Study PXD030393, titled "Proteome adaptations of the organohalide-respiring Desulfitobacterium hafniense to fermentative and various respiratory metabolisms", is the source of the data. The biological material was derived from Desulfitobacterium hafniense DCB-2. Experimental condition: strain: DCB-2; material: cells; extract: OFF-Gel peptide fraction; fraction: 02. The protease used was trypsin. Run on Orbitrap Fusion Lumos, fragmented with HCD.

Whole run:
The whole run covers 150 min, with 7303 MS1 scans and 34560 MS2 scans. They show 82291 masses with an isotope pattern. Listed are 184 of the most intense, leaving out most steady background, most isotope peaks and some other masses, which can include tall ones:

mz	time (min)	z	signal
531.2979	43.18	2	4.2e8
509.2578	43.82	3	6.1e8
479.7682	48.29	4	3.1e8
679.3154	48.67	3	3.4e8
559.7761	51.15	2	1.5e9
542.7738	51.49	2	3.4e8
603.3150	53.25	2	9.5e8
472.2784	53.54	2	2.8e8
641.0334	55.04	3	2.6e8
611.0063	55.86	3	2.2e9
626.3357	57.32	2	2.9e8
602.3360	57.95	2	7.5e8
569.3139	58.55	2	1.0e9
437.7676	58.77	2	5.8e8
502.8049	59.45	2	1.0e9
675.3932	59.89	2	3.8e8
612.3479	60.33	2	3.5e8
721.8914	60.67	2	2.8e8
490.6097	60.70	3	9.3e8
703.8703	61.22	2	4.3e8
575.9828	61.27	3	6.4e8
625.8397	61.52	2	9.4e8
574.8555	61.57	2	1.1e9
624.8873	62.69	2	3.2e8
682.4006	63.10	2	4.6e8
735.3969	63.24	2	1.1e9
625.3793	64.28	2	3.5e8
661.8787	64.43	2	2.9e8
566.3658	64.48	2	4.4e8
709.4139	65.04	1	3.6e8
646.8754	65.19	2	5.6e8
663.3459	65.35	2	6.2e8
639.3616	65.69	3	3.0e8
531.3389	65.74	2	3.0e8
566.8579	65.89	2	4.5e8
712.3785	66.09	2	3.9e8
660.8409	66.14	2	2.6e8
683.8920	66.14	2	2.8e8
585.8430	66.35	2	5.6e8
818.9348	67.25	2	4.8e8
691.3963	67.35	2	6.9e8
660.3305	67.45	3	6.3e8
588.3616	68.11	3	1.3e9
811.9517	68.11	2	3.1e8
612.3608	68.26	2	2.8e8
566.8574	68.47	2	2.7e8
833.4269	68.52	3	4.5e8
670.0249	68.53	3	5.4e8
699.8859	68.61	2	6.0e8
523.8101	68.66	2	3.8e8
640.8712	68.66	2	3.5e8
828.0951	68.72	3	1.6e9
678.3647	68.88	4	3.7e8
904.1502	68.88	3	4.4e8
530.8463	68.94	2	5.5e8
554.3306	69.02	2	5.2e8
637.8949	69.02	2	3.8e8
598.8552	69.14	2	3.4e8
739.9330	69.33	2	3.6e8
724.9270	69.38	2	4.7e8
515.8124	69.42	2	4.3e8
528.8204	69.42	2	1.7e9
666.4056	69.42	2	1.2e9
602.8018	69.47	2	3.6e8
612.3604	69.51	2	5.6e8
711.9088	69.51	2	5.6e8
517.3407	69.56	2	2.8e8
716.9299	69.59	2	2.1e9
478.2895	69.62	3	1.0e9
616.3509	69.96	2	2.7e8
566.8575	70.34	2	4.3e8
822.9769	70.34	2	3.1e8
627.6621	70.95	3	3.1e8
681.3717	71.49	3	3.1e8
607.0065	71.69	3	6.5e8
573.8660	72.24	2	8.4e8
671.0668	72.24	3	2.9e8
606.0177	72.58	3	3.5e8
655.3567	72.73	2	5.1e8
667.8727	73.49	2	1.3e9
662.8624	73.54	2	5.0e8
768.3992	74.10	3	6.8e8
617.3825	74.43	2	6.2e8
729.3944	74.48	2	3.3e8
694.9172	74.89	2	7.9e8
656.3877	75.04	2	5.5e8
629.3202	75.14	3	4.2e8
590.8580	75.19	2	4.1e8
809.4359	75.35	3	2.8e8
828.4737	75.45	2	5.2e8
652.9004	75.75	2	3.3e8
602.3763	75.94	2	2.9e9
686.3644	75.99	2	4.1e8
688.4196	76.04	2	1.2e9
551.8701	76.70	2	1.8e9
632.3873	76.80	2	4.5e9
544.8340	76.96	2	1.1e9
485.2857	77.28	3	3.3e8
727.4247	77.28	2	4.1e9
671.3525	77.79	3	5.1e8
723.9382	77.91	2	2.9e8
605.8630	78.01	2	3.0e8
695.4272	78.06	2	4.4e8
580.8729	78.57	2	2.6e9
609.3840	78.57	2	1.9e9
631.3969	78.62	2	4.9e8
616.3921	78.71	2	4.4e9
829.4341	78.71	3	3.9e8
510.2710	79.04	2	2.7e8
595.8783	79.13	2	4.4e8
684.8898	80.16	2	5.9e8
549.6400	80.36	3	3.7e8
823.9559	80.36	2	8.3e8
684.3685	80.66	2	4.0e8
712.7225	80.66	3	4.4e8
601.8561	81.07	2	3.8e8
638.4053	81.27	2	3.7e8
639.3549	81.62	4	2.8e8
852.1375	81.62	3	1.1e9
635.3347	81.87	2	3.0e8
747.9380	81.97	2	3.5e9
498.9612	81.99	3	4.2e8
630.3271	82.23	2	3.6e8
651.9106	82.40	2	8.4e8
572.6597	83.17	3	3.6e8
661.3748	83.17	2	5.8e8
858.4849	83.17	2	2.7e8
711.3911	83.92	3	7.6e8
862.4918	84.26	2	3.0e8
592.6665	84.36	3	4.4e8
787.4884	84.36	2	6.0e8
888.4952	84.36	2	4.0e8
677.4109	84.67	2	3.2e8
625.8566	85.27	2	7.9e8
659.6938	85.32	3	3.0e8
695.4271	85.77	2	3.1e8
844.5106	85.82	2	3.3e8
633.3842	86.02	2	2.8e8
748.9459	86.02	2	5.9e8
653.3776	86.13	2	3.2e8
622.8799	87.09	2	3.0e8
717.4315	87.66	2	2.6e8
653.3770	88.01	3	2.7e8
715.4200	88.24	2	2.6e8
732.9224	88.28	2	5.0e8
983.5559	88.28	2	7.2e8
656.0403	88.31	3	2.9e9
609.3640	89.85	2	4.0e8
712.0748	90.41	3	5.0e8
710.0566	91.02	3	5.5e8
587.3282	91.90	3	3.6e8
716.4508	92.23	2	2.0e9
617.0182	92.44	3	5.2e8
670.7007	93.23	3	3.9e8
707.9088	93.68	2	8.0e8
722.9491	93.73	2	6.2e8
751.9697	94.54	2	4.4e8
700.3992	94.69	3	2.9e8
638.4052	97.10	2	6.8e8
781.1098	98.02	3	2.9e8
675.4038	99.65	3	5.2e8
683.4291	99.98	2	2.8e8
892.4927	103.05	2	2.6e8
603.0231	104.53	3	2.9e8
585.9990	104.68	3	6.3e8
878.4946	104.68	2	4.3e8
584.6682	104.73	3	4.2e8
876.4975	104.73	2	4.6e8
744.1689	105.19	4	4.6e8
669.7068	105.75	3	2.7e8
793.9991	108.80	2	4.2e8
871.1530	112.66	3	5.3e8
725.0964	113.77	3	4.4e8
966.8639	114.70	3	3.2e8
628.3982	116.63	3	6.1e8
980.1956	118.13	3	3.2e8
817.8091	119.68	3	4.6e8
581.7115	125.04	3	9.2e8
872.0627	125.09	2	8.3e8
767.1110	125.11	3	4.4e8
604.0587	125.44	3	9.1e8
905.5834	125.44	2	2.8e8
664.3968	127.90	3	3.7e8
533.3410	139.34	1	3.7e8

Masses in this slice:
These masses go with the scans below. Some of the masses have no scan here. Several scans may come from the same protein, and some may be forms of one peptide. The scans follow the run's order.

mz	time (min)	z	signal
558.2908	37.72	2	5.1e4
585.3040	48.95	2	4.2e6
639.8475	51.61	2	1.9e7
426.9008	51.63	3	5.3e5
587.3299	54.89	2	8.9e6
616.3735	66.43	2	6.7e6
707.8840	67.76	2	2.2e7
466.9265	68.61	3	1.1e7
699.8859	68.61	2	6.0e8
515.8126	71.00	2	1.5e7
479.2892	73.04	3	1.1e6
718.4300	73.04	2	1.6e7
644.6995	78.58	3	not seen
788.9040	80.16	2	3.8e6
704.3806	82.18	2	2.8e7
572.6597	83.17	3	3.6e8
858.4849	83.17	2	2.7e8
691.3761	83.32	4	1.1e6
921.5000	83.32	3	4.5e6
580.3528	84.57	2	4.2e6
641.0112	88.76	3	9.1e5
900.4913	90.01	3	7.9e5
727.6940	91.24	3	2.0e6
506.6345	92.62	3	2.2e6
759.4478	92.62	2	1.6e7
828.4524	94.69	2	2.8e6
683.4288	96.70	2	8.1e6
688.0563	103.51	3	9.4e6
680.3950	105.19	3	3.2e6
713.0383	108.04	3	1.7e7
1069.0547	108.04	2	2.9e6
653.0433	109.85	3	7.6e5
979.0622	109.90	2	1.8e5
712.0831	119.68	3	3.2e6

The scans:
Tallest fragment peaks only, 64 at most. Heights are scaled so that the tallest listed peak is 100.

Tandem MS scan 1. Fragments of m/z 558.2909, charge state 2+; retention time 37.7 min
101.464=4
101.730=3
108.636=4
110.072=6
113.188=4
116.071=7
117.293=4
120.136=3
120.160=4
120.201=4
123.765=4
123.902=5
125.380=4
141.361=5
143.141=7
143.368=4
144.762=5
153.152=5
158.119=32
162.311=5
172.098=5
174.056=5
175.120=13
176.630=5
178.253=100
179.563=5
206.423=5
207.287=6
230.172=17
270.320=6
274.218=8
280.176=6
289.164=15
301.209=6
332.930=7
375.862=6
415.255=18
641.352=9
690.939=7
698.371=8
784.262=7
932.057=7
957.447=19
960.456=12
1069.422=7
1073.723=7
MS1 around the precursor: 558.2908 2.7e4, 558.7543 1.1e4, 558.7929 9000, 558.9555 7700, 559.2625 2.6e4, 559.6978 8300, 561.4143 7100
Matched peaks: b2 = 415.26, intact tag = 230.17, y2 = 289.16, y1 = 175.12, b4 = 641.35, b5 = 698.37, b1 = 301.21
Matches:
1) [+229.1629]-ANPEGENR	high
From: CO dehydrogenase/acetyl-CoA synthase delta subunit, TIM barrel (Dhaf_2793, B8FX98)

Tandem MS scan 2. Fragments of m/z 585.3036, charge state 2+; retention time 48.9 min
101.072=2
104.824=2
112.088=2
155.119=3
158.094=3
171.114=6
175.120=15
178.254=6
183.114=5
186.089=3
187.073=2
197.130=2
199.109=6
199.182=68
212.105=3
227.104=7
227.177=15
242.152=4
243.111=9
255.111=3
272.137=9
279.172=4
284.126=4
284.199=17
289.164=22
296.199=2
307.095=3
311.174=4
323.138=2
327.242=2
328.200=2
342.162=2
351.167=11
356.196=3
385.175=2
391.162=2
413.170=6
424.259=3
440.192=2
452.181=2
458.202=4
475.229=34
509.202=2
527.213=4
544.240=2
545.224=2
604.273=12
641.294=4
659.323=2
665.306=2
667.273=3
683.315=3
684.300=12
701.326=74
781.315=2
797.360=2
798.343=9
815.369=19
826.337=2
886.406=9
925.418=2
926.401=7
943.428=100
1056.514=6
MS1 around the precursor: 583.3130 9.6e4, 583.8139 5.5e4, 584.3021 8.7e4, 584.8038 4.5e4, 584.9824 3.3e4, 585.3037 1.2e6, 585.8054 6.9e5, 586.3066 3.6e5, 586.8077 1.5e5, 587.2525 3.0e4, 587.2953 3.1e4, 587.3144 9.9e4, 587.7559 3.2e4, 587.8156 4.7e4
Matched peaks: y9 = 943.43, y6 = 701.33, a2 = 199.18, y4 = 475.23, y2 = 289.16, y7 = 815.37, b3 = 284.20, y1 = 175.12, b2 = 227.18, y6-NH3 = 684.30, y5 = 604.27, y6++ = 351.17, y7-NH3 = 798.34, y2-NH3 = 272.14, y8 = 886.41, int(GAN) = 243.11, int(PE) = 227.10, y9-NH3 = 926.40, int(PEGE) = 413.17, y10 = 1056.51, int(PE-CO) = 199.11, int(IG) = 171.11, y4-NH3 = 458.20, int(PEG) = 284.13, int(PEGEN) = 527.21, int(IGA) = 242.15, y6-H2O = 683.32, int(IGAN) = 356.20, y1-NH3 = 158.09, int(NP) = 212.11, int(AN) = 186.09, y7-H2O = 797.36, immonium R-NH3 = 112.09, int(EG) = 187.07, y9-H2O = 925.42, y6-H2O++ = 342.16
Matches:
1) LIGANPEGENR	high
From: CO dehydrogenase/acetyl-CoA synthase delta subunit, TIM barrel (Dhaf_2793, B8FX98)

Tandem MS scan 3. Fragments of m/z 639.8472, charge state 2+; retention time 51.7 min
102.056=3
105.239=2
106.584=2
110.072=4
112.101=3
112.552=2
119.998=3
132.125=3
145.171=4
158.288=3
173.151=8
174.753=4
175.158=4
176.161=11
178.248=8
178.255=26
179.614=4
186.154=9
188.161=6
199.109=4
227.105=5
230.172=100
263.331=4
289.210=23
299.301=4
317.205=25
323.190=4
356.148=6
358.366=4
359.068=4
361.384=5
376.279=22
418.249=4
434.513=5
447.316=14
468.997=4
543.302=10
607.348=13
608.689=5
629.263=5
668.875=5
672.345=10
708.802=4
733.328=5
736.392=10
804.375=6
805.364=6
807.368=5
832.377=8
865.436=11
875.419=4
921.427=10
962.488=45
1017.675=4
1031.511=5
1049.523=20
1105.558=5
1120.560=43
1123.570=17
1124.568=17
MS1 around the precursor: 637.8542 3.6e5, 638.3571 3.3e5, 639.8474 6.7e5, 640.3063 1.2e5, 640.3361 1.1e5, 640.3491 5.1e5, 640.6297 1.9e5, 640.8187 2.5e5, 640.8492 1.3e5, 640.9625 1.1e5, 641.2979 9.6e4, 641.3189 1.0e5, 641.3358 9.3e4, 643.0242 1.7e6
Matched peaks: intact tag = 230.17, y6 = 962.49, b1 = 317.21, a1 = 289.21, y1 = 376.28, y2 = 447.32, y3 = 607.35, y5 = 865.44, b3 = 543.30, y4 = 736.39, b4 = 672.35, b5 = 832.38, int(PEE) = 356.15, immonium E = 102.06
Matches:
1) [+229.1629]-SPEEC[+57.0215]AK[+229.1629]	high
From: CO dehydrogenase/acetyl-CoA synthase delta subunit, TIM barrel (Dhaf_2793, B8FX98)

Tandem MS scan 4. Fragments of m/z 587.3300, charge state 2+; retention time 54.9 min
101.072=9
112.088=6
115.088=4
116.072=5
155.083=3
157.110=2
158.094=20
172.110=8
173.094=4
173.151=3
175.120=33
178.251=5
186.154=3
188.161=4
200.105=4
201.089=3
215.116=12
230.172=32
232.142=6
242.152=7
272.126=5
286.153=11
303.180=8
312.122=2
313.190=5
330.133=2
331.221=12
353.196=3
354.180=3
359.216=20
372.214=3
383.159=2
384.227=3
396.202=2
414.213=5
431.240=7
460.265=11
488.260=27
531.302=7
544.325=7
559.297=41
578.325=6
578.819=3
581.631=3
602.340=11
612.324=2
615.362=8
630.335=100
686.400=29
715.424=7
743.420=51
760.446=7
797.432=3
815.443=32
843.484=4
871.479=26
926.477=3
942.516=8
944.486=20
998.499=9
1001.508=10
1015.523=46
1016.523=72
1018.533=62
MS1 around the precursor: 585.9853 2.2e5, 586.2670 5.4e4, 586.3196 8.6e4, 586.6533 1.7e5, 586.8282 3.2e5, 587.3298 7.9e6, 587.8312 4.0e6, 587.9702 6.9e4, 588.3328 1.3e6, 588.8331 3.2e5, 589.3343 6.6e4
Matched peaks: b4 = 630.34, b5 = 743.42, b3 = 559.30, y1 = 175.12, y8 = 815.44, intact tag = 230.17, y7 = 686.40, b2 = 488.26, b6 = 871.48, b1 = 359.22, y1-NH3 = 158.09, y2-NH3 = 215.12, a1 = 331.22, a2 = 460.27, y3-NH3 = 286.15, a4 = 602.34, immonium Q = 101.07, b7 = 942.52, y6 = 615.36, int(QA-CO) = 172.11, y3 = 303.18, y5 = 544.33, a3 = 531.30, int(LQ) = 242.15, y4 = 431.24, a5 = 715.42, precursor-H2O++ = 578.33, y2 = 232.14, immonium R-NH3 = 112.09, int(ALQ) = 313.19, y4-NH3 = 414.21, int(EAA) = 272.13, a6 = 843.48, int(EA-CO) = 173.09, int(QA) = 200.11, int(AALQ) = 384.23, int(EA) = 201.09, y8-H2O = 797.43, precursor-NH3++ = 578.82, y1-H2O = 157.11, b4-H2O = 612.32
Matches:
1) [+229.1629]-EEAALQAGR	high
From: Glutamyl-tRNA reductase (hemA, B8G2M3)

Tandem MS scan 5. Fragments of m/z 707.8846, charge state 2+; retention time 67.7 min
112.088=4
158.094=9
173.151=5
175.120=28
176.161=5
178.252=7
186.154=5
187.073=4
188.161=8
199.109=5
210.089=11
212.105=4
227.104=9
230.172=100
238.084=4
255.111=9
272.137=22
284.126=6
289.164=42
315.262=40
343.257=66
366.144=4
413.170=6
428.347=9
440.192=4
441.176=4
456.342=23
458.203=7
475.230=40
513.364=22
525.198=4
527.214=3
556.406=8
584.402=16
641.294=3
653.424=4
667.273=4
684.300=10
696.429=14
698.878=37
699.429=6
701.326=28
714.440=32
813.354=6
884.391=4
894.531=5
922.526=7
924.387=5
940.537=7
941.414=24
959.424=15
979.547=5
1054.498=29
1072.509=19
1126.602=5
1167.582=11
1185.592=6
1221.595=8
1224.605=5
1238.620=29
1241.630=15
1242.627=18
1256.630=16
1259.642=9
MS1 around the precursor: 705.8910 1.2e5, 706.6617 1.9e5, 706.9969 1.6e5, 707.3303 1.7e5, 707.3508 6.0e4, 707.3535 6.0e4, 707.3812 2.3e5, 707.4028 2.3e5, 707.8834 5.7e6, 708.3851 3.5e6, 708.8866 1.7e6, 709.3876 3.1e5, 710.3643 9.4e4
Matched peaks: -
Matches: not identified

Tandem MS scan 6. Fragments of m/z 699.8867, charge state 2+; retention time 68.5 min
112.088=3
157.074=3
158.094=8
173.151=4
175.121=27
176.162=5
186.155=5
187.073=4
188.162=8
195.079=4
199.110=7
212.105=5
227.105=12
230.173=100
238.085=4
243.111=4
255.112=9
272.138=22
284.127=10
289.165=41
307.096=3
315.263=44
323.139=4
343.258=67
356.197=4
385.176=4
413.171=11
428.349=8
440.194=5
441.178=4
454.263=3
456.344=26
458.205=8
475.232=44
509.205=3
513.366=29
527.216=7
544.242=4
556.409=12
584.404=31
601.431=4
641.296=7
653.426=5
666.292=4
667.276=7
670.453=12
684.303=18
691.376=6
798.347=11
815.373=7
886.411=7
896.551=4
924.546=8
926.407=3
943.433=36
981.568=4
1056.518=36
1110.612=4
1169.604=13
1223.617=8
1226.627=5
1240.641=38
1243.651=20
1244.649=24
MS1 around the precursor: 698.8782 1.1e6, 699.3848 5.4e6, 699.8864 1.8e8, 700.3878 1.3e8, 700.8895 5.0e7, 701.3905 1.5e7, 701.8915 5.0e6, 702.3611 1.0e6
Against scan 2, this peptide measures about 229.17 Da heavier. Shared peaks include scan 2's y1, y2, y4, y7, y8, y9 and y10. Shifted by that mass: that scan's b2 to 456.34, b3 to 513.37.
Matched peaks: intact tag = 230.17, b1 = 343.26, y4 = 475.23, a1 = 315.26, y2 = 289.17, y9 = 943.43, y10 = 1056.52, b4 = 584.40, b3 = 513.37, y1 = 175.12, b2 = 456.34, y2-NH3 = 272.14, y6-NH3 = 684.30, int(PE) = 227.11, a4 = 556.41, int(PEGE) = 413.17, y7-NH3 = 798.35, int(PEG) = 284.13, b7 = 924.55, a2 = 428.35, y4-NH3 = 458.21, y1-NH3 = 158.09, y7 = 815.37, int(PEGEN) = 527.22, y8 = 886.41, int(PE-CO) = 199.11, precursor-NH3++ = 691.38, int(NP) = 212.11, b9 = 1110.61, a7 = 896.55, int(IGAN) = 356.20, int(EG) = 187.07, b8 = 981.57, int(GAN) = 243.11, y9-NH3 = 926.41, immonium R-NH3 = 112.09
Matches:
1) [+229.1629]-LIGANPEGENR	high
From: CO dehydrogenase/acetyl-CoA synthase delta subunit, TIM barrel (Dhaf_2793, B8FX98)

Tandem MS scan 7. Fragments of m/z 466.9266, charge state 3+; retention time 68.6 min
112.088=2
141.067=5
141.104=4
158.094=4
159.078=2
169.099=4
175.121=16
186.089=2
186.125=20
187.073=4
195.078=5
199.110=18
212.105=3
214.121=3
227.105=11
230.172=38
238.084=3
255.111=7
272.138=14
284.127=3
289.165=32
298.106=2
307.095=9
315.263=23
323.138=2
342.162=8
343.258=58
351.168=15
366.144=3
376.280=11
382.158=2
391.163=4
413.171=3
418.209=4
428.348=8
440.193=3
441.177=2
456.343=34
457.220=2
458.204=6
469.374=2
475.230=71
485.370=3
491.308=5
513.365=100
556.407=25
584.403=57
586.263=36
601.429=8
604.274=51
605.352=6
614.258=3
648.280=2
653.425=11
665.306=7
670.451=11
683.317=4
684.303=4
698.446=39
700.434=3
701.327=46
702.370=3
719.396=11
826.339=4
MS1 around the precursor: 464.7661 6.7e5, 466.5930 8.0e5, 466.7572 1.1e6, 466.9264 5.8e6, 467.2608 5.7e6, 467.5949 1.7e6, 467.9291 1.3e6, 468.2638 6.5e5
Same neutral mass as scan 6, in a different charge state and at about the same time. Recurring here: scan 6's b1, b2, b3, b4, y1, y2 and y4.
Matched peaks: b3 = 513.37, y4 = 475.23, b1 = 343.26, b4 = 584.40, y5 = 604.27, y6 = 701.33, b5 = 698.45, intact tag = 230.17, y5-H2O = 586.26, b2 = 456.34, y2 = 289.17, a4 = 556.41, a1 = 315.26, int(PE-CO) = 199.11, y1 = 175.12, y6++ = 351.17, y2-NH3 = 272.14, int(PE) = 227.11, a5 = 670.45, y6-H2O++ = 342.16, a2 = 428.35, y4-NH3 = 458.20, y1-NH3 = 158.09, y6-H2O = 683.32, y6-NH3 = 684.30, int(EG) = 187.07, y3 = 418.21, int(PEGE) = 413.17, int(PEG) = 284.13, int(NP) = 212.11, a3 = 485.37, int(EG-CO) = 159.08, immonium R-NH3 = 112.09, y4-H2O = 457.22, int(AN) = 186.09
Matches:
1) [+229.1629]-LIGANPEGENR	high
From: CO dehydrogenase/acetyl-CoA synthase delta subunit, TIM barrel (Dhaf_2793, B8FX98)

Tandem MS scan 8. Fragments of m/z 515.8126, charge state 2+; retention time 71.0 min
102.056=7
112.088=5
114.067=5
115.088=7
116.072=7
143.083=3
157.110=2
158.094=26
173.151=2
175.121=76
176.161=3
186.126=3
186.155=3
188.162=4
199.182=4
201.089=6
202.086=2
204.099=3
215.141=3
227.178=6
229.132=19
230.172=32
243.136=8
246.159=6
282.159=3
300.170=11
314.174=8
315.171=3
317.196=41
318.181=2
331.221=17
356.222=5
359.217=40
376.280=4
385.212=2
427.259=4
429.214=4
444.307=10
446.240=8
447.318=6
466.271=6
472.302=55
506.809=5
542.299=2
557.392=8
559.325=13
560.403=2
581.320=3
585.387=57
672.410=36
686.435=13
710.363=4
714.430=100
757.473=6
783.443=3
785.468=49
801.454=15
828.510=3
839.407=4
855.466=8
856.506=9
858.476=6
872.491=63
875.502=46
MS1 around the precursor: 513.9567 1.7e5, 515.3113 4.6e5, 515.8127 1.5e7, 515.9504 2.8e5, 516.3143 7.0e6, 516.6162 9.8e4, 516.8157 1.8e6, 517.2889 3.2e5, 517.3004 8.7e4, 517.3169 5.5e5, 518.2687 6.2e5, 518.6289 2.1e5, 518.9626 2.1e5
Matched peaks: b4 = 714.43, y1 = 175.12, b3 = 585.39, b2 = 472.30, b5 = 785.47, y3 = 317.20, b1 = 359.22, y6 = 672.41, intact tag = 230.17, y1-NH3 = 158.09, y2-NH3 = 229.13, a1 = 331.22, y5 = 559.33, a4 = 686.44, y3-NH3 = 300.17, a2 = 444.31, b6 = 856.51, int(LEA) = 314.17, y4 = 446.24, a3 = 557.39, int(LE) = 243.14, immonium E = 102.06, int(AA-CO) = 115.09, int(EA) = 201.09, a5 = 757.47, y2 = 246.16, int(LL) = 227.18, immonium R-NH3 = 112.09, int(LLE) = 356.22, precursor-H2O++ = 506.81, int(LL-CO) = 199.18, y4-NH3 = 429.21, int(LLEA) = 427.26, int(AA) = 143.08, a6 = 828.51, int(LE-CO) = 215.14, int(LEAA) = 385.21, y1-H2O = 157.11, y5-NH3 = 542.30
Matches:
1) [+229.1629]-ELLEAAR	high
From: Nitroreductase (Dhaf_0921, B8FY97)

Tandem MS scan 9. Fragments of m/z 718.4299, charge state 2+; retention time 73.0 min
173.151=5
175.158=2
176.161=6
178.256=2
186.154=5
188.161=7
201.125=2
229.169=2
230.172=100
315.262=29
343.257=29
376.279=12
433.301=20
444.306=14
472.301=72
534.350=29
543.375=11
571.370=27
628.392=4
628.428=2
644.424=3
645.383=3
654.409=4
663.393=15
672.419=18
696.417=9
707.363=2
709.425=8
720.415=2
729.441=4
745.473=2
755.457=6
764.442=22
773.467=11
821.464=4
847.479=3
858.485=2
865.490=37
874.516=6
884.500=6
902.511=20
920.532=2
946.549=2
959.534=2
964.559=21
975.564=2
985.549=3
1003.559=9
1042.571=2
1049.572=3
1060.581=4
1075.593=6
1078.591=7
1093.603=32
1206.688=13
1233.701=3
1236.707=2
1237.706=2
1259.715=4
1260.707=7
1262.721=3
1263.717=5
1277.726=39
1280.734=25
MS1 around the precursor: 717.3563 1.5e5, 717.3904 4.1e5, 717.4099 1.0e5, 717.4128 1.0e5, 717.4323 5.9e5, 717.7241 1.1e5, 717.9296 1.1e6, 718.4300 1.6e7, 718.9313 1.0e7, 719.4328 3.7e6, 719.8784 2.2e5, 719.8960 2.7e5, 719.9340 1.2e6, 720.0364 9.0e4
Matched peaks: intact tag = 230.17, b2 = 472.30, y6 = 865.49, y8 = 1093.60, y3 = 534.35, a1 = 315.26, b1 = 343.26, b3 = 571.37, y5 = 764.44, y7 = 964.56, b6 = 902.51, y2 = 433.30, b4 = 672.42, y4 = 663.39, a2 = 444.31, y1 = 376.28, a3 = 543.38, b5 = 773.47, b7 = 1003.56, precursor-H2O++ = 709.43, b6-H2O = 884.50, a6 = 874.52, b5-H2O = 755.46, y8-H2O = 1075.59, b8 = 1060.58, b4-H2O = 654.41, a4 = 644.42, y4-H2O = 645.38, b7-H2O = 985.55, y6-H2O = 847.48, a7 = 975.56, a5 = 745.47, int(VT) = 201.13, b8-H2O = 1042.57, y7-H2O = 946.55
Matches:
1) [+229.1629]-IEVTTETGK[+229.1629]	high
From: Dihydrolipoyl dehydrogenase (Dhaf_4074, B8FT67)

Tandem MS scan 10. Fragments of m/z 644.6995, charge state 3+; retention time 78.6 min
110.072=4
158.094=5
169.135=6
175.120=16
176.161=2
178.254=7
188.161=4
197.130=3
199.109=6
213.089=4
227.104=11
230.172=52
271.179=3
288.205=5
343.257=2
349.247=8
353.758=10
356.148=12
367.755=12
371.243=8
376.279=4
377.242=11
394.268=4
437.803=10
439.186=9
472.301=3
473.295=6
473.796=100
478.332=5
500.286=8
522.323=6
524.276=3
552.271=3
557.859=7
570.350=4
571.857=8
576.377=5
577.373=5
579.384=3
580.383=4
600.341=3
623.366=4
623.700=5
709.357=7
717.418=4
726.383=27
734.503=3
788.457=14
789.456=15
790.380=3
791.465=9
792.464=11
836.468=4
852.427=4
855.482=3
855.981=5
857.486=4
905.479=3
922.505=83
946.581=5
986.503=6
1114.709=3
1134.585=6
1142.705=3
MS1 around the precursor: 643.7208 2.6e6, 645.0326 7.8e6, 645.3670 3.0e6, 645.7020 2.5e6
Matched peaks: b4++ = 473.80, y8-CH4SO = 922.51, intact tag = 230.17, y6-CH4SO = 726.38, y1 = 175.12, int(PEE) = 356.15, b2++ = 367.76, b1 = 377.24, b6++ = 571.86, y4-CH4SO = 500.29, y3-CH4SO = 371.24, a1 = 349.25, y8 = 986.50, y10-CH4SO = 1134.59, b5++ = 522.32, precursor-CH4SO+++ M+1 = 623.70, b4 = 946.58, y2 = 288.21, y1-NH3 = 158.09, int(K[+229.1629]PD) = 570.35, precursor-CH4SO+++ = 623.37, y2-NH3 = 271.18, y6 = 790.38, int(PVPEE) = 552.27, a6 = 1114.71, b2 = 734.50, b6 = 1142.71
Matches:
1) [+229.1629]-FK[+229.1629]PDPVPEEM[+15.9949]LR	high
From: Nitroreductase (Dhaf_0921, B8FY97)

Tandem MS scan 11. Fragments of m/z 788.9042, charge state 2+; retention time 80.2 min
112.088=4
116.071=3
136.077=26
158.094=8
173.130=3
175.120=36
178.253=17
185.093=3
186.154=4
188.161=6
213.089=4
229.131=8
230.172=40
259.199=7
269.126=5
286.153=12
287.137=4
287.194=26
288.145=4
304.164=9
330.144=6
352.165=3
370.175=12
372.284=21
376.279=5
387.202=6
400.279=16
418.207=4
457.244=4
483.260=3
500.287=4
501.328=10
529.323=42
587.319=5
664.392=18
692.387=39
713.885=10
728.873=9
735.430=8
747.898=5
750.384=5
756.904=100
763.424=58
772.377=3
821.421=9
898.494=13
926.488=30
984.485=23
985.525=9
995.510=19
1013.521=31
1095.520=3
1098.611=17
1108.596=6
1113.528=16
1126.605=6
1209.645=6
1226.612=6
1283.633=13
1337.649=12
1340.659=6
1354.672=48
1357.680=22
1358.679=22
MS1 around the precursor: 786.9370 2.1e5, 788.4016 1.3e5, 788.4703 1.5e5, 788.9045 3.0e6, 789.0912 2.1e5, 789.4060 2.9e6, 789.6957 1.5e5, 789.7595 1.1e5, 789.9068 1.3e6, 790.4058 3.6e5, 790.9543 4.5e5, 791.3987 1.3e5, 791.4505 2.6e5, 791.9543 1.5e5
Matched peaks: precursor-CH4SO++ = 756.90, b5 = 763.42, b3 = 529.32, intact tag = 230.17, b4 = 692.39, y1 = 175.12, b7 = 1013.52, b6 = 926.49, b1 = 287.19, immonium Y = 136.08, y8-CH4SO = 984.49, a2 = 372.28, b7-H2O = 995.51, a4 = 664.39, a8 = 1098.61, b2 = 400.28, y9-CH4SO = 1113.53, a6 = 898.49, y2-H2O = 286.15, a3 = 501.33, y2 = 304.16, y7-CH4SO = 821.42, a7 = 985.53, a5 = 735.43, y1-NH3 = 158.09, a1 = 259.20, y10-CH4SO = 1226.61, b8-H2O = 1108.60, b9-CH4SO = 1209.65, b8 = 1126.61, y3-CH4SO = 387.20, y6-CH4SO = 750.38, y5-CH4SO = 587.32, y4-CH4SO = 500.29, y2-NH3 = 287.14, immonium R-NH3 = 112.09
Matches:
1) [+229.1629]-GIEYAYSIM[+15.9949]ER	high
From: CO dehydrogenase/acetyl-CoA synthase delta subunit, TIM barrel (Dhaf_2793, B8FX98)

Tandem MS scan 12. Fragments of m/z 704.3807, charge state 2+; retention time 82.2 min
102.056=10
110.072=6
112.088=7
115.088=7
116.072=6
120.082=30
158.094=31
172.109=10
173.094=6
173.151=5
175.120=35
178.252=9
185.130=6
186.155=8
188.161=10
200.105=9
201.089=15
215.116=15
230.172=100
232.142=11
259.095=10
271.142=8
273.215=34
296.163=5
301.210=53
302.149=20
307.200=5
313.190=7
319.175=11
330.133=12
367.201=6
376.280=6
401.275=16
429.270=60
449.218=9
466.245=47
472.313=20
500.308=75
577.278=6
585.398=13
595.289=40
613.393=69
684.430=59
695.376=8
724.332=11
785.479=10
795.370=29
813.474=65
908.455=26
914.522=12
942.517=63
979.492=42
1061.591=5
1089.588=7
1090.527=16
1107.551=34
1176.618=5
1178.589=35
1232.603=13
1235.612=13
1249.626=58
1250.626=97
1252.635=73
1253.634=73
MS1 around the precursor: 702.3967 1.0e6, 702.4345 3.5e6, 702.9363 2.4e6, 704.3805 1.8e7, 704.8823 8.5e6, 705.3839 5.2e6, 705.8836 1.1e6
Matched peaks: intact tag = 230.17, b3 = 500.31, b4 = 613.39, b6 = 813.47, b7 = 942.52, b2 = 429.27, b5 = 684.43, b1 = 301.21, y4 = 466.25, y9 = 979.49, y5 = 595.29, y1 = 175.12, a1 = 273.22, y10 = 1107.55, y1-NH3 = 158.09, immonium F = 120.08, y7 = 795.37, y8 = 908.46, y3-NH3 = 302.15, a3 = 472.31, y10-NH3 = 1090.53, a2 = 401.28, int(AE) = 201.09, y2-NH3 = 215.12, a4 = 585.40, int(AEE) = 330.13, a7 = 914.52, y6 = 724.33, y2 = 232.14, y3 = 319.18, a6 = 785.48, int(EE) = 259.10, int(QA-CO) = 172.11, immonium E = 102.06, y4-NH3 = 449.22, int(QA) = 200.11, precursor-H2O++ = 695.38, b8 = 1089.59, immonium R-NH3 = 112.09, int(QAL) = 313.19, int(AL) = 185.13, int(AE-CO) = 173.09, y5-H2O = 577.28, a8 = 1061.59, b9 = 1176.62
Matches:
1) [+229.1629]-AQALAEEFSGR	high
From: Glutamyl-tRNA reductase (hemA, B8G2M3)

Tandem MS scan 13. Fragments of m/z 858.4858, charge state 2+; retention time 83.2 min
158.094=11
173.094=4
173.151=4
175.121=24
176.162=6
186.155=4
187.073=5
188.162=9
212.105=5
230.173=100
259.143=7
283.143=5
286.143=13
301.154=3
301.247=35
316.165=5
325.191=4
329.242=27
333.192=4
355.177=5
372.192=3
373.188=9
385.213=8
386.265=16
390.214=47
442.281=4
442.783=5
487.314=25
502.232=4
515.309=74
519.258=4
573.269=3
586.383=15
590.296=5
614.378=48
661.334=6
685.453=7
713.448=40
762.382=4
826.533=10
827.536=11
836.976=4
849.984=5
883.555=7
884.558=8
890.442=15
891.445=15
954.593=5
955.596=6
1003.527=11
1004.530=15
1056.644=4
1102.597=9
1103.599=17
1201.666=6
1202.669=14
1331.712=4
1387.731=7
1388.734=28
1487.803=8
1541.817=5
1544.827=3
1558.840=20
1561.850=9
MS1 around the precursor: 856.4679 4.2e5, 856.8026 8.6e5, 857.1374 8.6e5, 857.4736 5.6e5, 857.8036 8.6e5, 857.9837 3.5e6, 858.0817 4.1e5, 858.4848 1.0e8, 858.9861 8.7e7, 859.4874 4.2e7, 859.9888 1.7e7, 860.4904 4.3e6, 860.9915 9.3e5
Matched peaks: intact tag = 230.17, b3 = 515.31, b4 = 614.38, y4 = 390.21, b5 = 713.45, a1 = 301.25, b1 = 329.24, a3 = 487.31, y1 = 175.12, b2 = 386.27, y10 M+1 = 891.45, y10 = 890.44, a4 = 586.38, int(GEV) = 286.14, y11 = 1003.53, b6 M+1 = 827.54, y1-NH3 = 158.09, b6 = 826.53, y12 = 1102.60, y4-NH3 = 373.19, b7 M+1 = 884.56, int(GEVV) = 385.21, b7 = 883.56, a5 = 685.45, y2-NH3 = 259.14, y15 = 1387.73, y13 = 1201.67, y7 = 661.33, y3-NH3 = 316.17, int(GE) = 187.07, b8 = 954.59, y6 = 590.30, y5 = 519.26, int(AT) = 173.09, y8 = 762.38, y5-NH3 = 502.23, y3 = 333.19, y6-NH3 = 573.27, int(GATA) = 301.15
Matches:
1) [+229.1629]-VGEVVIGATAAEGGTR	high
From: CO dehydrogenase/acetyl-CoA synthase delta subunit, TIM barrel (Dhaf_2793, B8FX98)

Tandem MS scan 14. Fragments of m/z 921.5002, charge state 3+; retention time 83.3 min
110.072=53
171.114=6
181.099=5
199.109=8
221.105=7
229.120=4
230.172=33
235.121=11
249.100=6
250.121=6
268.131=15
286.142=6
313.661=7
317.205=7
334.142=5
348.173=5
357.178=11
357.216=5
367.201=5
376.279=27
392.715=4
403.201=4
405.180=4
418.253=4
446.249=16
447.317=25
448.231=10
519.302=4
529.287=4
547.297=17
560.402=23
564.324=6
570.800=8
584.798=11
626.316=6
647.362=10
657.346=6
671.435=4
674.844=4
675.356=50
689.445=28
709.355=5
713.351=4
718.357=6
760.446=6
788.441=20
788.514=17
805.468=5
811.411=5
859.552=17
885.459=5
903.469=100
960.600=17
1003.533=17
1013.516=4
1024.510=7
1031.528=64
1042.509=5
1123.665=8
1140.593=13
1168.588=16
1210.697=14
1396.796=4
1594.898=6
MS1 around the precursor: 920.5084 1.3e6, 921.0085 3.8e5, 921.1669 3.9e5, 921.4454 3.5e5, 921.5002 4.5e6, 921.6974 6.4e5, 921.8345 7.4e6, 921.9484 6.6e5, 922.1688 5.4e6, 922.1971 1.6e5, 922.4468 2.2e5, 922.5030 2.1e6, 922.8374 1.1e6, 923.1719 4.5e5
Matched peaks: b6 = 903.47, b7 = 1031.53, immonium H = 110.07, b4 = 675.36, intact tag = 230.17, y4 = 689.45, y1 = 376.28, y2 = 447.32, y3 = 560.40, b5 = 788.44, a7 = 1003.53, y6 = 859.55, y5 = 788.51, b3 = 547.30, y7 = 960.60, b2 = 446.25, b8 = 1168.59, int(PTS-H2O) = 268.13, y9 = 1210.70, a8 = 1140.59, b8++ = 584.80, int(HP) = 235.12, int(QID) = 357.18, a4 = 647.36, y8 = 1123.67, int(PT) = 199.11, b1 = 317.21, a5 = 760.45, int(AV) = 171.11, int(PTS) = 286.14, b11-H2O++ = 718.36, b4-H2O = 657.35, y13 = 1594.90, b6-H2O = 885.46, int(PT-H2O) = 181.10, b13-H2O++ = 811.41, b7-H2O = 1013.52, b10-H2O++ = 674.84, y4-H2O = 671.44, b3-H2O = 529.29, a2 = 418.25, int(ID) = 229.12, a3 = 519.30, y11 = 1396.80
Matches:
1) [+229.1629]-SETQIDQHPTSVSYTAVELAK[+229.1629]	high
From: Glutamyl-tRNA reductase (hemA, B8G2M3)

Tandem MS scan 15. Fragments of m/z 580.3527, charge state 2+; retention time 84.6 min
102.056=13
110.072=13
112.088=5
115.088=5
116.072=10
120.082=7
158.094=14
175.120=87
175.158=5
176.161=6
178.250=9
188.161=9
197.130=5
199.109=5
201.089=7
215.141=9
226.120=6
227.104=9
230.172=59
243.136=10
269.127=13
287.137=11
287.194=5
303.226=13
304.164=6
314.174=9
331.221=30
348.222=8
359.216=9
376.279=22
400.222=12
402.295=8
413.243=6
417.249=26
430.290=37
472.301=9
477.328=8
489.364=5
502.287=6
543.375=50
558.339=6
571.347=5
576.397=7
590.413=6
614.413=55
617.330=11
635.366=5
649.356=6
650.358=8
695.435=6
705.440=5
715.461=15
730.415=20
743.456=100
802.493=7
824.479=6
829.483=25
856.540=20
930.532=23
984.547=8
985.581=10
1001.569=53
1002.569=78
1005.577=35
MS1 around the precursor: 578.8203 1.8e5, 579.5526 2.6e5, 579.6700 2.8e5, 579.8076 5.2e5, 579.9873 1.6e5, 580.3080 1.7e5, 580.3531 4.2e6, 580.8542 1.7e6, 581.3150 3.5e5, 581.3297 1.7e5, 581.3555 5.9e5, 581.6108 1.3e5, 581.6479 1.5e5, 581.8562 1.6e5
Matched peaks: b5 = 743.46, y1 = 175.12, intact tag = 230.17, b4 = 614.41, b3 = 543.38, b2 = 430.29, b1 = 331.22, y3 = 417.25, y7 = 829.48, b6 = 856.54, y6 = 730.42, a5 = 715.46, y1-NH3 = 158.09, immonium E = 102.06, a1 = 303.23, y3-NH3 = 400.22, y5 = 617.33, y2-NH3 = 287.14, b7 = 985.58, int(EL) = 243.14, int(EL-CO) = 215.14, int(LAE) = 314.17, a2 = 402.30, int(AE) = 201.09, y2 = 304.16, int(VLAE) = 413.24, precursor-H2O++ = 571.35, immonium R-NH3 = 112.09
Matches:
1) [+229.1629]-TVLAELER	high
From: NADH dehydrogenase (Ubiquinone) 30 kDa subunit (Dhaf_4284, B8FUL9)

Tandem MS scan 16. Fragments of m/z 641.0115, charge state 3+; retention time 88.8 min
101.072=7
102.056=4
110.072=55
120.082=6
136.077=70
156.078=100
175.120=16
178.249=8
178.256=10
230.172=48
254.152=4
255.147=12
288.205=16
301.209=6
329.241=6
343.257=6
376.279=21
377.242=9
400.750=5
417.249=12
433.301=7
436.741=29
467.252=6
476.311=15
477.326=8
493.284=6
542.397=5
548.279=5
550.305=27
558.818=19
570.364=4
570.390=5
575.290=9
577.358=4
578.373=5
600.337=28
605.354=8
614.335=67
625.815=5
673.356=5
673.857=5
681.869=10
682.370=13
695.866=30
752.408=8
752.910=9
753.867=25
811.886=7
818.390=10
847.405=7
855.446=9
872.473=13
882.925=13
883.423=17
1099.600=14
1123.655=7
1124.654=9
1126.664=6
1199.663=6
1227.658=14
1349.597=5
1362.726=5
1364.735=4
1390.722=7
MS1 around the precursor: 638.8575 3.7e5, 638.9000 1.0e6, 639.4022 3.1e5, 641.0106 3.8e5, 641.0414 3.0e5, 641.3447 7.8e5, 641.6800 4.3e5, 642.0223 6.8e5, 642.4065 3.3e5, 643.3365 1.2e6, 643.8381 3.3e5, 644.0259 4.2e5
Matched peaks: y1 = 156.08, immonium Y = 136.08, b8++ = 614.34, immonium H = 110.07, intact tag = 230.17, b9++ = 695.87, b5++ = 436.74, b7++ = 550.31, b7 = 1099.60, b8 = 1227.66, b5 = 872.47, y2 = 255.15, b5-NH3 = 855.45, b10++ M+1 = 752.91, b10++ = 752.41, immonium Q = 101.07, b9 = 1390.72, a8 = 1199.66, b1 = 343.26, b6++ = 493.28, a9 = 1362.73, immonium E = 102.06
Matches:
1) [+229.1629]-LREEDINQYLYVH	high
From: Glutamyl-tRNA reductase (hemA, B8G2M3)

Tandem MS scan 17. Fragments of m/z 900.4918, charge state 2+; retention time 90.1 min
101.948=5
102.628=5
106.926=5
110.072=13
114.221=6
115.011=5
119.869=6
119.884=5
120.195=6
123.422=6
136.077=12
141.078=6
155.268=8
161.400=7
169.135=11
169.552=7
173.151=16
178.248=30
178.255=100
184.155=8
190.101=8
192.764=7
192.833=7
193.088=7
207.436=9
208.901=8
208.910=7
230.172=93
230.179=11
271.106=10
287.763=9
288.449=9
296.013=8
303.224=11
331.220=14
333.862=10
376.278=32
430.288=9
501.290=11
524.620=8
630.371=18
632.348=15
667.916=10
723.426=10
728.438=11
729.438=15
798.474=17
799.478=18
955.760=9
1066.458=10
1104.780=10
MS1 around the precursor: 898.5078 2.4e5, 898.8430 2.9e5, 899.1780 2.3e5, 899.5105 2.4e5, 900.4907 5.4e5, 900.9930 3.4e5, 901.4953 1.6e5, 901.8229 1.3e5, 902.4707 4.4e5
Matched peaks: -
Matches: unknown

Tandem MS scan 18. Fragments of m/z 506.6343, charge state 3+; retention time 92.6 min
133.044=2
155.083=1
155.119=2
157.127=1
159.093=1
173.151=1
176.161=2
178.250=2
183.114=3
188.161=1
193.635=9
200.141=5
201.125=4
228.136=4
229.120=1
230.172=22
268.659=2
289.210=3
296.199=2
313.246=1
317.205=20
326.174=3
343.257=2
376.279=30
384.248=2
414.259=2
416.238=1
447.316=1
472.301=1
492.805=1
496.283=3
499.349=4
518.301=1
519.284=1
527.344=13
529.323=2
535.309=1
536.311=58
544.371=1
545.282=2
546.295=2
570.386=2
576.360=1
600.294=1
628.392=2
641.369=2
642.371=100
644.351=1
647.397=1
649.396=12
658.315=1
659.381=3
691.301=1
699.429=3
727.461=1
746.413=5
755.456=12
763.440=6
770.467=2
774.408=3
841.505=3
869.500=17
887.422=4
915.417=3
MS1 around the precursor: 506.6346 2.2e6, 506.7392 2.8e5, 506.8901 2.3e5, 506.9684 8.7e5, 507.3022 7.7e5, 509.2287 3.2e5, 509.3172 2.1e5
Matched peaks: b4 = 642.37, y2 = 536.31, y1 = 376.28, intact tag = 230.17, b1 = 317.21, b6 = 869.50, b3 = 527.34, b5 = 755.46, y3 = 649.40, y4 = 763.44, y4-NH3 = 746.41, int(IN-CO) = 200.14, int(LD-CO) = 201.13, a3 = 499.35, int(IN) = 228.14, a1 = 289.21, a6 = 841.51, int(PLD) = 326.17, y6++ = 496.28, immonium C(cam) = 133.04, y2++ = 268.66, b2 = 414.26, y2-H2O = 518.30, y2-NH3 = 519.28, int(LD) = 229.12, a5 = 727.46
Matches:
1) [+229.1629]-SPLDINIC[+57.0215]K[+229.1629]	high
From: CO dehydrogenase/acetyl-CoA synthase delta subunit, TIM barrel (Dhaf_2793, B8FX98)

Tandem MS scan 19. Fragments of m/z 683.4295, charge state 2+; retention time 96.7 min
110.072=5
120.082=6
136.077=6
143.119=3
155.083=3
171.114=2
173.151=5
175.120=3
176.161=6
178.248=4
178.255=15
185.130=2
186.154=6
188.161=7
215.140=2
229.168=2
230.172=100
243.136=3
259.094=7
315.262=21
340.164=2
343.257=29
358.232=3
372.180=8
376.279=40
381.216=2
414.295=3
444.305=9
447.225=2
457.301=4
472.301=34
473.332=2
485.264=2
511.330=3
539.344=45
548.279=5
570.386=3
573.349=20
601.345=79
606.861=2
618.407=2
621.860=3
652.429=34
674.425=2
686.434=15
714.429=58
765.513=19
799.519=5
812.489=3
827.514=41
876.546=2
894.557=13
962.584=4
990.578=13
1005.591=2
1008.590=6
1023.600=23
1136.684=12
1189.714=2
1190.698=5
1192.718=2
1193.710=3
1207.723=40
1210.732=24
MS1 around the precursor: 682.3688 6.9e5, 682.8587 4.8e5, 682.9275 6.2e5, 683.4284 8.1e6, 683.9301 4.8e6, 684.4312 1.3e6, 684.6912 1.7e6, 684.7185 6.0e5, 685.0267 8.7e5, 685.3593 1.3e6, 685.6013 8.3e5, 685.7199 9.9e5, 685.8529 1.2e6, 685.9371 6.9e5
Matched peaks: intact tag = 230.17, b3 = 601.35, b4 = 714.43, y2 = 539.34, b5 = 827.51, y1 = 376.28, b2 = 472.30, y3 = 652.43, b1 = 343.26, y6 = 1023.60, a1 = 315.26, a3 = 573.35, y4 = 765.51, a4 = 686.43, y5 = 894.56, b6 = 990.58, a2 = 444.31, int(EEI) = 372.18, int(EE) = 259.09, immonium Y = 136.08, a5 = 799.52, a6 = 962.58, int(EI) = 243.14, int(EEII) = 485.26, y5-H2O = 876.55, y6-H2O = 1005.59, precursor-H2O++ = 674.43, int(EI-CO) = 215.14
Matches:
1) [+229.1629]-LEEIIYK[+229.1629]	high
From: Nitroreductase (Dhaf_0921, B8FY97)

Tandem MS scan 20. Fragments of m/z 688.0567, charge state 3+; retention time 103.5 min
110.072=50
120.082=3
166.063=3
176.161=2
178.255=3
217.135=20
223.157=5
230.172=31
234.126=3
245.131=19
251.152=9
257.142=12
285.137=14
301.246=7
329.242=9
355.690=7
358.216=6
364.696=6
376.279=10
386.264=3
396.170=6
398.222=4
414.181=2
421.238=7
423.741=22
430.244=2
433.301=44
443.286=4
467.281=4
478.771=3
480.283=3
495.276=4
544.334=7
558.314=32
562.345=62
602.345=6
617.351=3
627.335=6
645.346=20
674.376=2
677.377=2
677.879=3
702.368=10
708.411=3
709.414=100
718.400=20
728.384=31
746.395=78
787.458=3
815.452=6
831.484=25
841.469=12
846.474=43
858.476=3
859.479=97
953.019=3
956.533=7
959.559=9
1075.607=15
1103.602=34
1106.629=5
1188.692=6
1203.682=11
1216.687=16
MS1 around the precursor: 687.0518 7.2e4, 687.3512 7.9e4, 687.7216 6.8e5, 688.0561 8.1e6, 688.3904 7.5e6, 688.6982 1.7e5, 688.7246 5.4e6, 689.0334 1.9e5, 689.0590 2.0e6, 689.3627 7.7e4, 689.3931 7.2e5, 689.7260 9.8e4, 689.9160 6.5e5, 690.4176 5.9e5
Matched peaks: y4 = 709.41, b7 = 859.48, b6 = 746.40, y3 = 562.35, immonium H = 110.07, y2 = 433.30, y5 = 846.47, b9 = 1103.60, b4 = 558.31, b6-H2O = 728.38, intact tag = 230.17, a7 = 831.48, y5++ = 423.74, a6 = 718.40, int(PF-CO) = 217.14, b5 = 645.35, int(PF) = 245.13, b10 = 1216.69, a9 = 1075.61, int(HF) = 285.14, b7-H2O = 841.47, int(HF-CO) = 257.14, y8 = 1203.68, y1 = 376.28, y6 = 959.56, b1 = 329.24, int(LH) = 251.15, y3-H2O = 544.33, a1 = 301.25, b8 = 956.53, b5-H2O = 627.34, int(HFE-H2O) = 396.17, y8++ = 602.35, int(LPF) = 358.22, a10 = 1188.69, y7 = 1106.63, int(LH-CO) = 223.16, int(FLH) = 398.22, int(PFLH) = 495.28, b3 = 443.29, a5 = 617.35, b2 = 386.26, immonium F = 120.08, b11++ M+1 = 677.88, y6++ = 480.28, b11++ = 677.38, int(HFE) = 414.18
Matches:
1) [+229.1629]-VGGDSTLPFLHFEGK[+229.1629]	high
From: CO dehydrogenase/acetyl-CoA synthase delta subunit, TIM barrel (Dhaf_2793, B8FX98)

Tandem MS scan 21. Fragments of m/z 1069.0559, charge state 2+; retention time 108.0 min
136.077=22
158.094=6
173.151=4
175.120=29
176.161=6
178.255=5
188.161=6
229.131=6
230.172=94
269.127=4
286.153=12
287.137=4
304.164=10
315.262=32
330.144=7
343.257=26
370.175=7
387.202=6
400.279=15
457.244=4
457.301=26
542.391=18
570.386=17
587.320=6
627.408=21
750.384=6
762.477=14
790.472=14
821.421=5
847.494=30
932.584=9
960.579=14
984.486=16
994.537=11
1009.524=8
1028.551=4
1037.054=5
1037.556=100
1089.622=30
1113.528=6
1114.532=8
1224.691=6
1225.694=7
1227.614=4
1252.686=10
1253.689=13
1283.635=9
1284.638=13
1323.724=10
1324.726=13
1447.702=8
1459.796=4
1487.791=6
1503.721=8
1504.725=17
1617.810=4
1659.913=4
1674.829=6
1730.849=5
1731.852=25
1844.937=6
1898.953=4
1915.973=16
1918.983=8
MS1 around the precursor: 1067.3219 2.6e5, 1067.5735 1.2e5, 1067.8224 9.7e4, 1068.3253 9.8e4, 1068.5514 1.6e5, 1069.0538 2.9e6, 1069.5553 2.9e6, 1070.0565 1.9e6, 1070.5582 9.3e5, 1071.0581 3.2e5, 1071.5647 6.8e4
Against scan 11, the neutral mass is about 560.30 Da heavier. Shared peaks include scan 11's y1 and y2. Moved by the same mass: that scan's b1 to 847.49 (b7 here), b2 to 960.58 (b8 here), b3 to 1089.62 (b9 here), b4 to 1252.69 (b10 here), b5 to 1323.72 (b11 here).
Matched peaks: intact tag = 230.17, a1 = 315.26, b9 = 1089.62, b7 = 847.49, y1 = 175.12, b3 = 457.30, b1 = 343.26, immonium Y = 136.08, b5 = 627.41, a4 = 542.39, b4 = 570.39, y8-CH4SO = 984.49, b2 = 400.28, b8 = 960.58, a6 = 762.48, b6 = 790.47, b11 M+1 = 1324.73, b10 M+1 = 1253.69, y11-CH4SO M+1 = 1284.64, y2-H2O = 286.15, b10 = 1252.69, b11 = 1323.72, y2 = 304.16, y11-CH4SO = 1283.64, a8 = 932.58, y13-CH4SO = 1503.72, a10 M+1 = 1225.69, y3-CH4SO = 387.20, y6-CH4SO = 750.38, y1-NH3 = 158.09, y5-CH4SO = 587.32, a10 = 1224.69, y9-CH4SO = 1113.53, y7-CH4SO = 821.42, y16-CH4SO = 1730.85, precursor-CH4SO++ = 1037.05, y2-NH3 = 287.14
Matches:
1) [+229.1629]-IGGLGYGIEYAYSIM[+15.9949]ER	high
From: CO dehydrogenase/acetyl-CoA synthase delta subunit, TIM barrel (Dhaf_2793, B8FX98)

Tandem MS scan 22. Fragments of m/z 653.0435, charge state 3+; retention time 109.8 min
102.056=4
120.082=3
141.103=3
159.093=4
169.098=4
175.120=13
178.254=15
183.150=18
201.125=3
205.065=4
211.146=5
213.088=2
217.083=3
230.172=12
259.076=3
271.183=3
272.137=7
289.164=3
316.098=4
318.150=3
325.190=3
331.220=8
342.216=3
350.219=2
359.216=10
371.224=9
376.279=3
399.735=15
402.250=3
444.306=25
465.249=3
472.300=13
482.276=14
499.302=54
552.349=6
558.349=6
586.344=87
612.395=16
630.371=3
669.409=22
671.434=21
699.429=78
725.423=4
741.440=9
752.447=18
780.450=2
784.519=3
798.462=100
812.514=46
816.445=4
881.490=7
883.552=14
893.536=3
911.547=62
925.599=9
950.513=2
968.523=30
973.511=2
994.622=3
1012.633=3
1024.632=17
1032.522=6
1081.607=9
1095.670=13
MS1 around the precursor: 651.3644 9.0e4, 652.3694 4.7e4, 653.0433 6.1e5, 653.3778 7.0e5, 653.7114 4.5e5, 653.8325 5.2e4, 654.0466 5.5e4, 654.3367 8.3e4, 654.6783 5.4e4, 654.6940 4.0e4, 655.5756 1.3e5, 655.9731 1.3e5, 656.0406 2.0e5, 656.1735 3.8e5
Matched peaks: b3 = 586.34, b4 = 699.43, y4 = 499.30, b5 = 812.51, y9-CH4SO = 968.52, a2 = 444.31, y6 = 669.41, a4 = 671.43, y7-CH4SO = 752.45, int(LP-CO) = 183.15, y4-NH3 = 482.28, b2 = 472.30, y1 = 175.12, intact tag = 230.17, b1 = 359.22, y10-CH4SO = 1081.61, b6 = 925.60, a1 = 331.22, y2-NH3 = 272.14, y8-CH4SO = 881.49, a3 = 558.35, y9 = 1032.52, int(LP) = 211.15, int(M[+15.9949]G) = 205.07, immonium E = 102.06, y7 = 816.45, int(M[+15.9949]GL) = 318.15, y2 = 289.16, int(PLN) = 325.19, b7-H2O = 994.62, a5 = 784.52, b7 = 1012.63, int(SE) = 217.08, y3 = 402.25, int(IS) = 201.13
Matches:
1) [+229.1629]-Q[+0.9840]LNILISEM[+15.9949]GLPLNR	high
From: CO dehydrogenase/acetyl-CoA synthase delta subunit, TIM barrel (Dhaf_2793, B8FX98)

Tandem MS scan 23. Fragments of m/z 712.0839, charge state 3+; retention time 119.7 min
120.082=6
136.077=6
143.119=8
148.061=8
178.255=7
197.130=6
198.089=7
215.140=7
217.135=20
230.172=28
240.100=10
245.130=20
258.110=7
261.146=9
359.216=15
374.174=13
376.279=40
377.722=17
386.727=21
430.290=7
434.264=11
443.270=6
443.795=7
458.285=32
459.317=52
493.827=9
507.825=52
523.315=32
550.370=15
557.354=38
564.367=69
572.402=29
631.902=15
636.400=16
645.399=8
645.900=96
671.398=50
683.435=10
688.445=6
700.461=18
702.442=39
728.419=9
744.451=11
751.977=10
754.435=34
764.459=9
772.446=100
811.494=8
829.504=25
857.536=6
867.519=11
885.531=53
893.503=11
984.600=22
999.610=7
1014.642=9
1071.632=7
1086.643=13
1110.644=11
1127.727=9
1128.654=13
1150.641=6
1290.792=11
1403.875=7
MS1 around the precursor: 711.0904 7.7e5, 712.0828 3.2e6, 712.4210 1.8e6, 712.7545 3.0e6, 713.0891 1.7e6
Matched peaks: b5 = 772.45, b6 = 885.53, y2-CH4SO = 459.32, b4 = 671.40, y1 = 376.28, b3 = 557.35, b5-H2O = 754.44, y2 = 523.32, b2 = 458.29, y3-CH4SO = 572.40, intact tag = 230.17, y5-CH4SO = 829.50, b7 = 984.60, y4-CH4SO = 700.46, y3 = 636.40, b1 = 359.22, y8-CH4SO = 1086.64, b9 = 1128.65, y5 = 893.50, b9-H2O = 1110.64, a5 = 744.45, b6-H2O = 867.52, y4 = 764.46, b8 = 1071.63, a2 = 430.29, y7-CH4SO = 999.61, a6 = 857.54, y8 = 1150.64
Matches:
1) [+229.1629]-EVVNTLVSGIEQLM[+15.9949]K[+229.1629]	high
From: Dihydrolipoyl dehydrogenase (Dhaf_4074, B8FT67)
Probable second peptide in the scan: [+229.1629]-K[+229.1629]IGEQIYIVPFELE (3+, m/z 712.76): y1 = 148.06, y2 = 261.15, b5 = 1014.64, b6 = 1127.73, b7 = 1290.79, b8 = 1403.88

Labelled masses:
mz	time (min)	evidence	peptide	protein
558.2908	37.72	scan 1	[+229.1629]-ANPEGENR	CO dehydrogenase/acetyl-CoA synthase delta subunit, TIM barrel (B8FX98)
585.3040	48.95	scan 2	LIGANPEGENR	CO dehydrogenase/acetyl-CoA synthase delta subunit, TIM barrel (B8FX98)
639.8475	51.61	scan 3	[+229.1629]-SPEEC[+57.0215]AK[+229.1629]	CO dehydrogenase/acetyl-CoA synthase delta subunit, TIM barrel (B8FX98)
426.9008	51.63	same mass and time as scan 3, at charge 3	[+229.1629]-SPEEC[+57.0215]AK[+229.1629]	CO dehydrogenase/acetyl-CoA synthase delta subunit, TIM barrel (B8FX98)
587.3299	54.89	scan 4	[+229.1629]-EEAALQAGR	hemA
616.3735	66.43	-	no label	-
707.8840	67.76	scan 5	no label	-
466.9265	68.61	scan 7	[+229.1629]-LIGANPEGENR	CO dehydrogenase/acetyl-CoA synthase delta subunit, TIM barrel (B8FX98)
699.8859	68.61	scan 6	[+229.1629]-LIGANPEGENR	CO dehydrogenase/acetyl-CoA synthase delta subunit, TIM barrel (B8FX98)
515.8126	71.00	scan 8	[+229.1629]-ELLEAAR	Nitroreductase (B8FY97)
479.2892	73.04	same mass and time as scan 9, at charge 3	[+229.1629]-IEVTTETGK[+229.1629]	Dihydrolipoyl dehydrogenase (B8FT67)
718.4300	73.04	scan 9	[+229.1629]-IEVTTETGK[+229.1629]	Dihydrolipoyl dehydrogenase (B8FT67)
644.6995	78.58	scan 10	[+229.1629]-FK[+229.1629]PDPVPEEM[+15.9949]LR	Nitroreductase (B8FY97)
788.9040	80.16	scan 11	[+229.1629]-GIEYAYSIM[+15.9949]ER	CO dehydrogenase/acetyl-CoA synthase delta subunit, TIM barrel (B8FX98)
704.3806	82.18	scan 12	[+229.1629]-AQALAEEFSGR	hemA
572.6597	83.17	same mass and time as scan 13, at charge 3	[+229.1629]-VGEVVIGATAAEGGTR	CO dehydrogenase/acetyl-CoA synthase delta subunit, TIM barrel (B8FX98)
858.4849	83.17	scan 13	[+229.1629]-VGEVVIGATAAEGGTR	CO dehydrogenase/acetyl-CoA synthase delta subunit, TIM barrel (B8FX98)
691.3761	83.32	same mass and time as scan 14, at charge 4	[+229.1629]-SETQIDQHPTSVSYTAVELAK[+229.1629]	hemA
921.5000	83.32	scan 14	[+229.1629]-SETQIDQHPTSVSYTAVELAK[+229.1629]	hemA
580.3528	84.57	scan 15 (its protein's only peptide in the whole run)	[+229.1629]-TVLAELER	NADH dehydrogenase (Ubiquinone) 30 kDa subunit (B8FUL9) (rests on one peptide)
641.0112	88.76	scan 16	[+229.1629]-LREEDINQYLYVH	hemA
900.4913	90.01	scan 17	no label	-
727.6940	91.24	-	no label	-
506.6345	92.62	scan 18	[+229.1629]-SPLDINIC[+57.0215]K[+229.1629]	CO dehydrogenase/acetyl-CoA synthase delta subunit, TIM barrel (B8FX98)
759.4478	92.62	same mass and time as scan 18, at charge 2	[+229.1629]-SPLDINIC[+57.0215]K[+229.1629]	CO dehydrogenase/acetyl-CoA synthase delta subunit, TIM barrel (B8FX98)
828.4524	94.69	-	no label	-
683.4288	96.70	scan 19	[+229.1629]-LEEIIYK[+229.1629]	Nitroreductase (B8FY97)
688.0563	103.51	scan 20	[+229.1629]-VGGDSTLPFLHFEGK[+229.1629]	CO dehydrogenase/acetyl-CoA synthase delta subunit, TIM barrel (B8FX98)
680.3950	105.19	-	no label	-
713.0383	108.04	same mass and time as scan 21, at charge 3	[+229.1629]-IGGLGYGIEYAYSIM[+15.9949]ER	CO dehydrogenase/acetyl-CoA synthase delta subunit, TIM barrel (B8FX98)
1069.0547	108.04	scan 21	[+229.1629]-IGGLGYGIEYAYSIM[+15.9949]ER	CO dehydrogenase/acetyl-CoA synthase delta subunit, TIM barrel (B8FX98)
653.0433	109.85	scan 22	[+229.1629]-Q[+0.9840]LNILISEM[+15.9949]GLPLNR	CO dehydrogenase/acetyl-CoA synthase delta subunit, TIM barrel (B8FX98)
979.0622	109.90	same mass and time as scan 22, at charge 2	[+229.1629]-Q[+0.9840]LNILISEM[+15.9949]GLPLNR	CO dehydrogenase/acetyl-CoA synthase delta subunit, TIM barrel (B8FX98)
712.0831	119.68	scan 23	[+229.1629]-EVVNTLVSGIEQLM[+15.9949]K[+229.1629]	Dihydrolipoyl dehydrogenase (B8FT67)

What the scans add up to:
- Scans 1, 2, 3, 6, 7, 11, 13, 18, 20, 21 and 22: 9 peptides of CO dehydrogenase/acetyl-CoA synthase delta subunit, TIM barrel (Dhaf_2793, B8FX98). These scans cover residues 14-29, 35-49, 102-119, 187-210 and 217-233 of its 322 residues.
- Scans 4, 12, 14 and 16: 4 peptides of Glutamyl-tRNA reductase (hemA, B8G2M3). These scans cover residues 79-91, 154-174, 219-229 and 315-323 of its 443 residues.
- Scans 8, 10 and 19: 3 peptides of Nitroreductase (Dhaf_0921, B8FY97). These scans cover residues 16-34 and 195-201 of its 204 residues.
- Scans 9 and 23: 2 peptides of Dihydrolipoyl dehydrogenase (Dhaf_4074, B8FT67). These scans cover residues 88-102 and 121-129 of its 461 residues.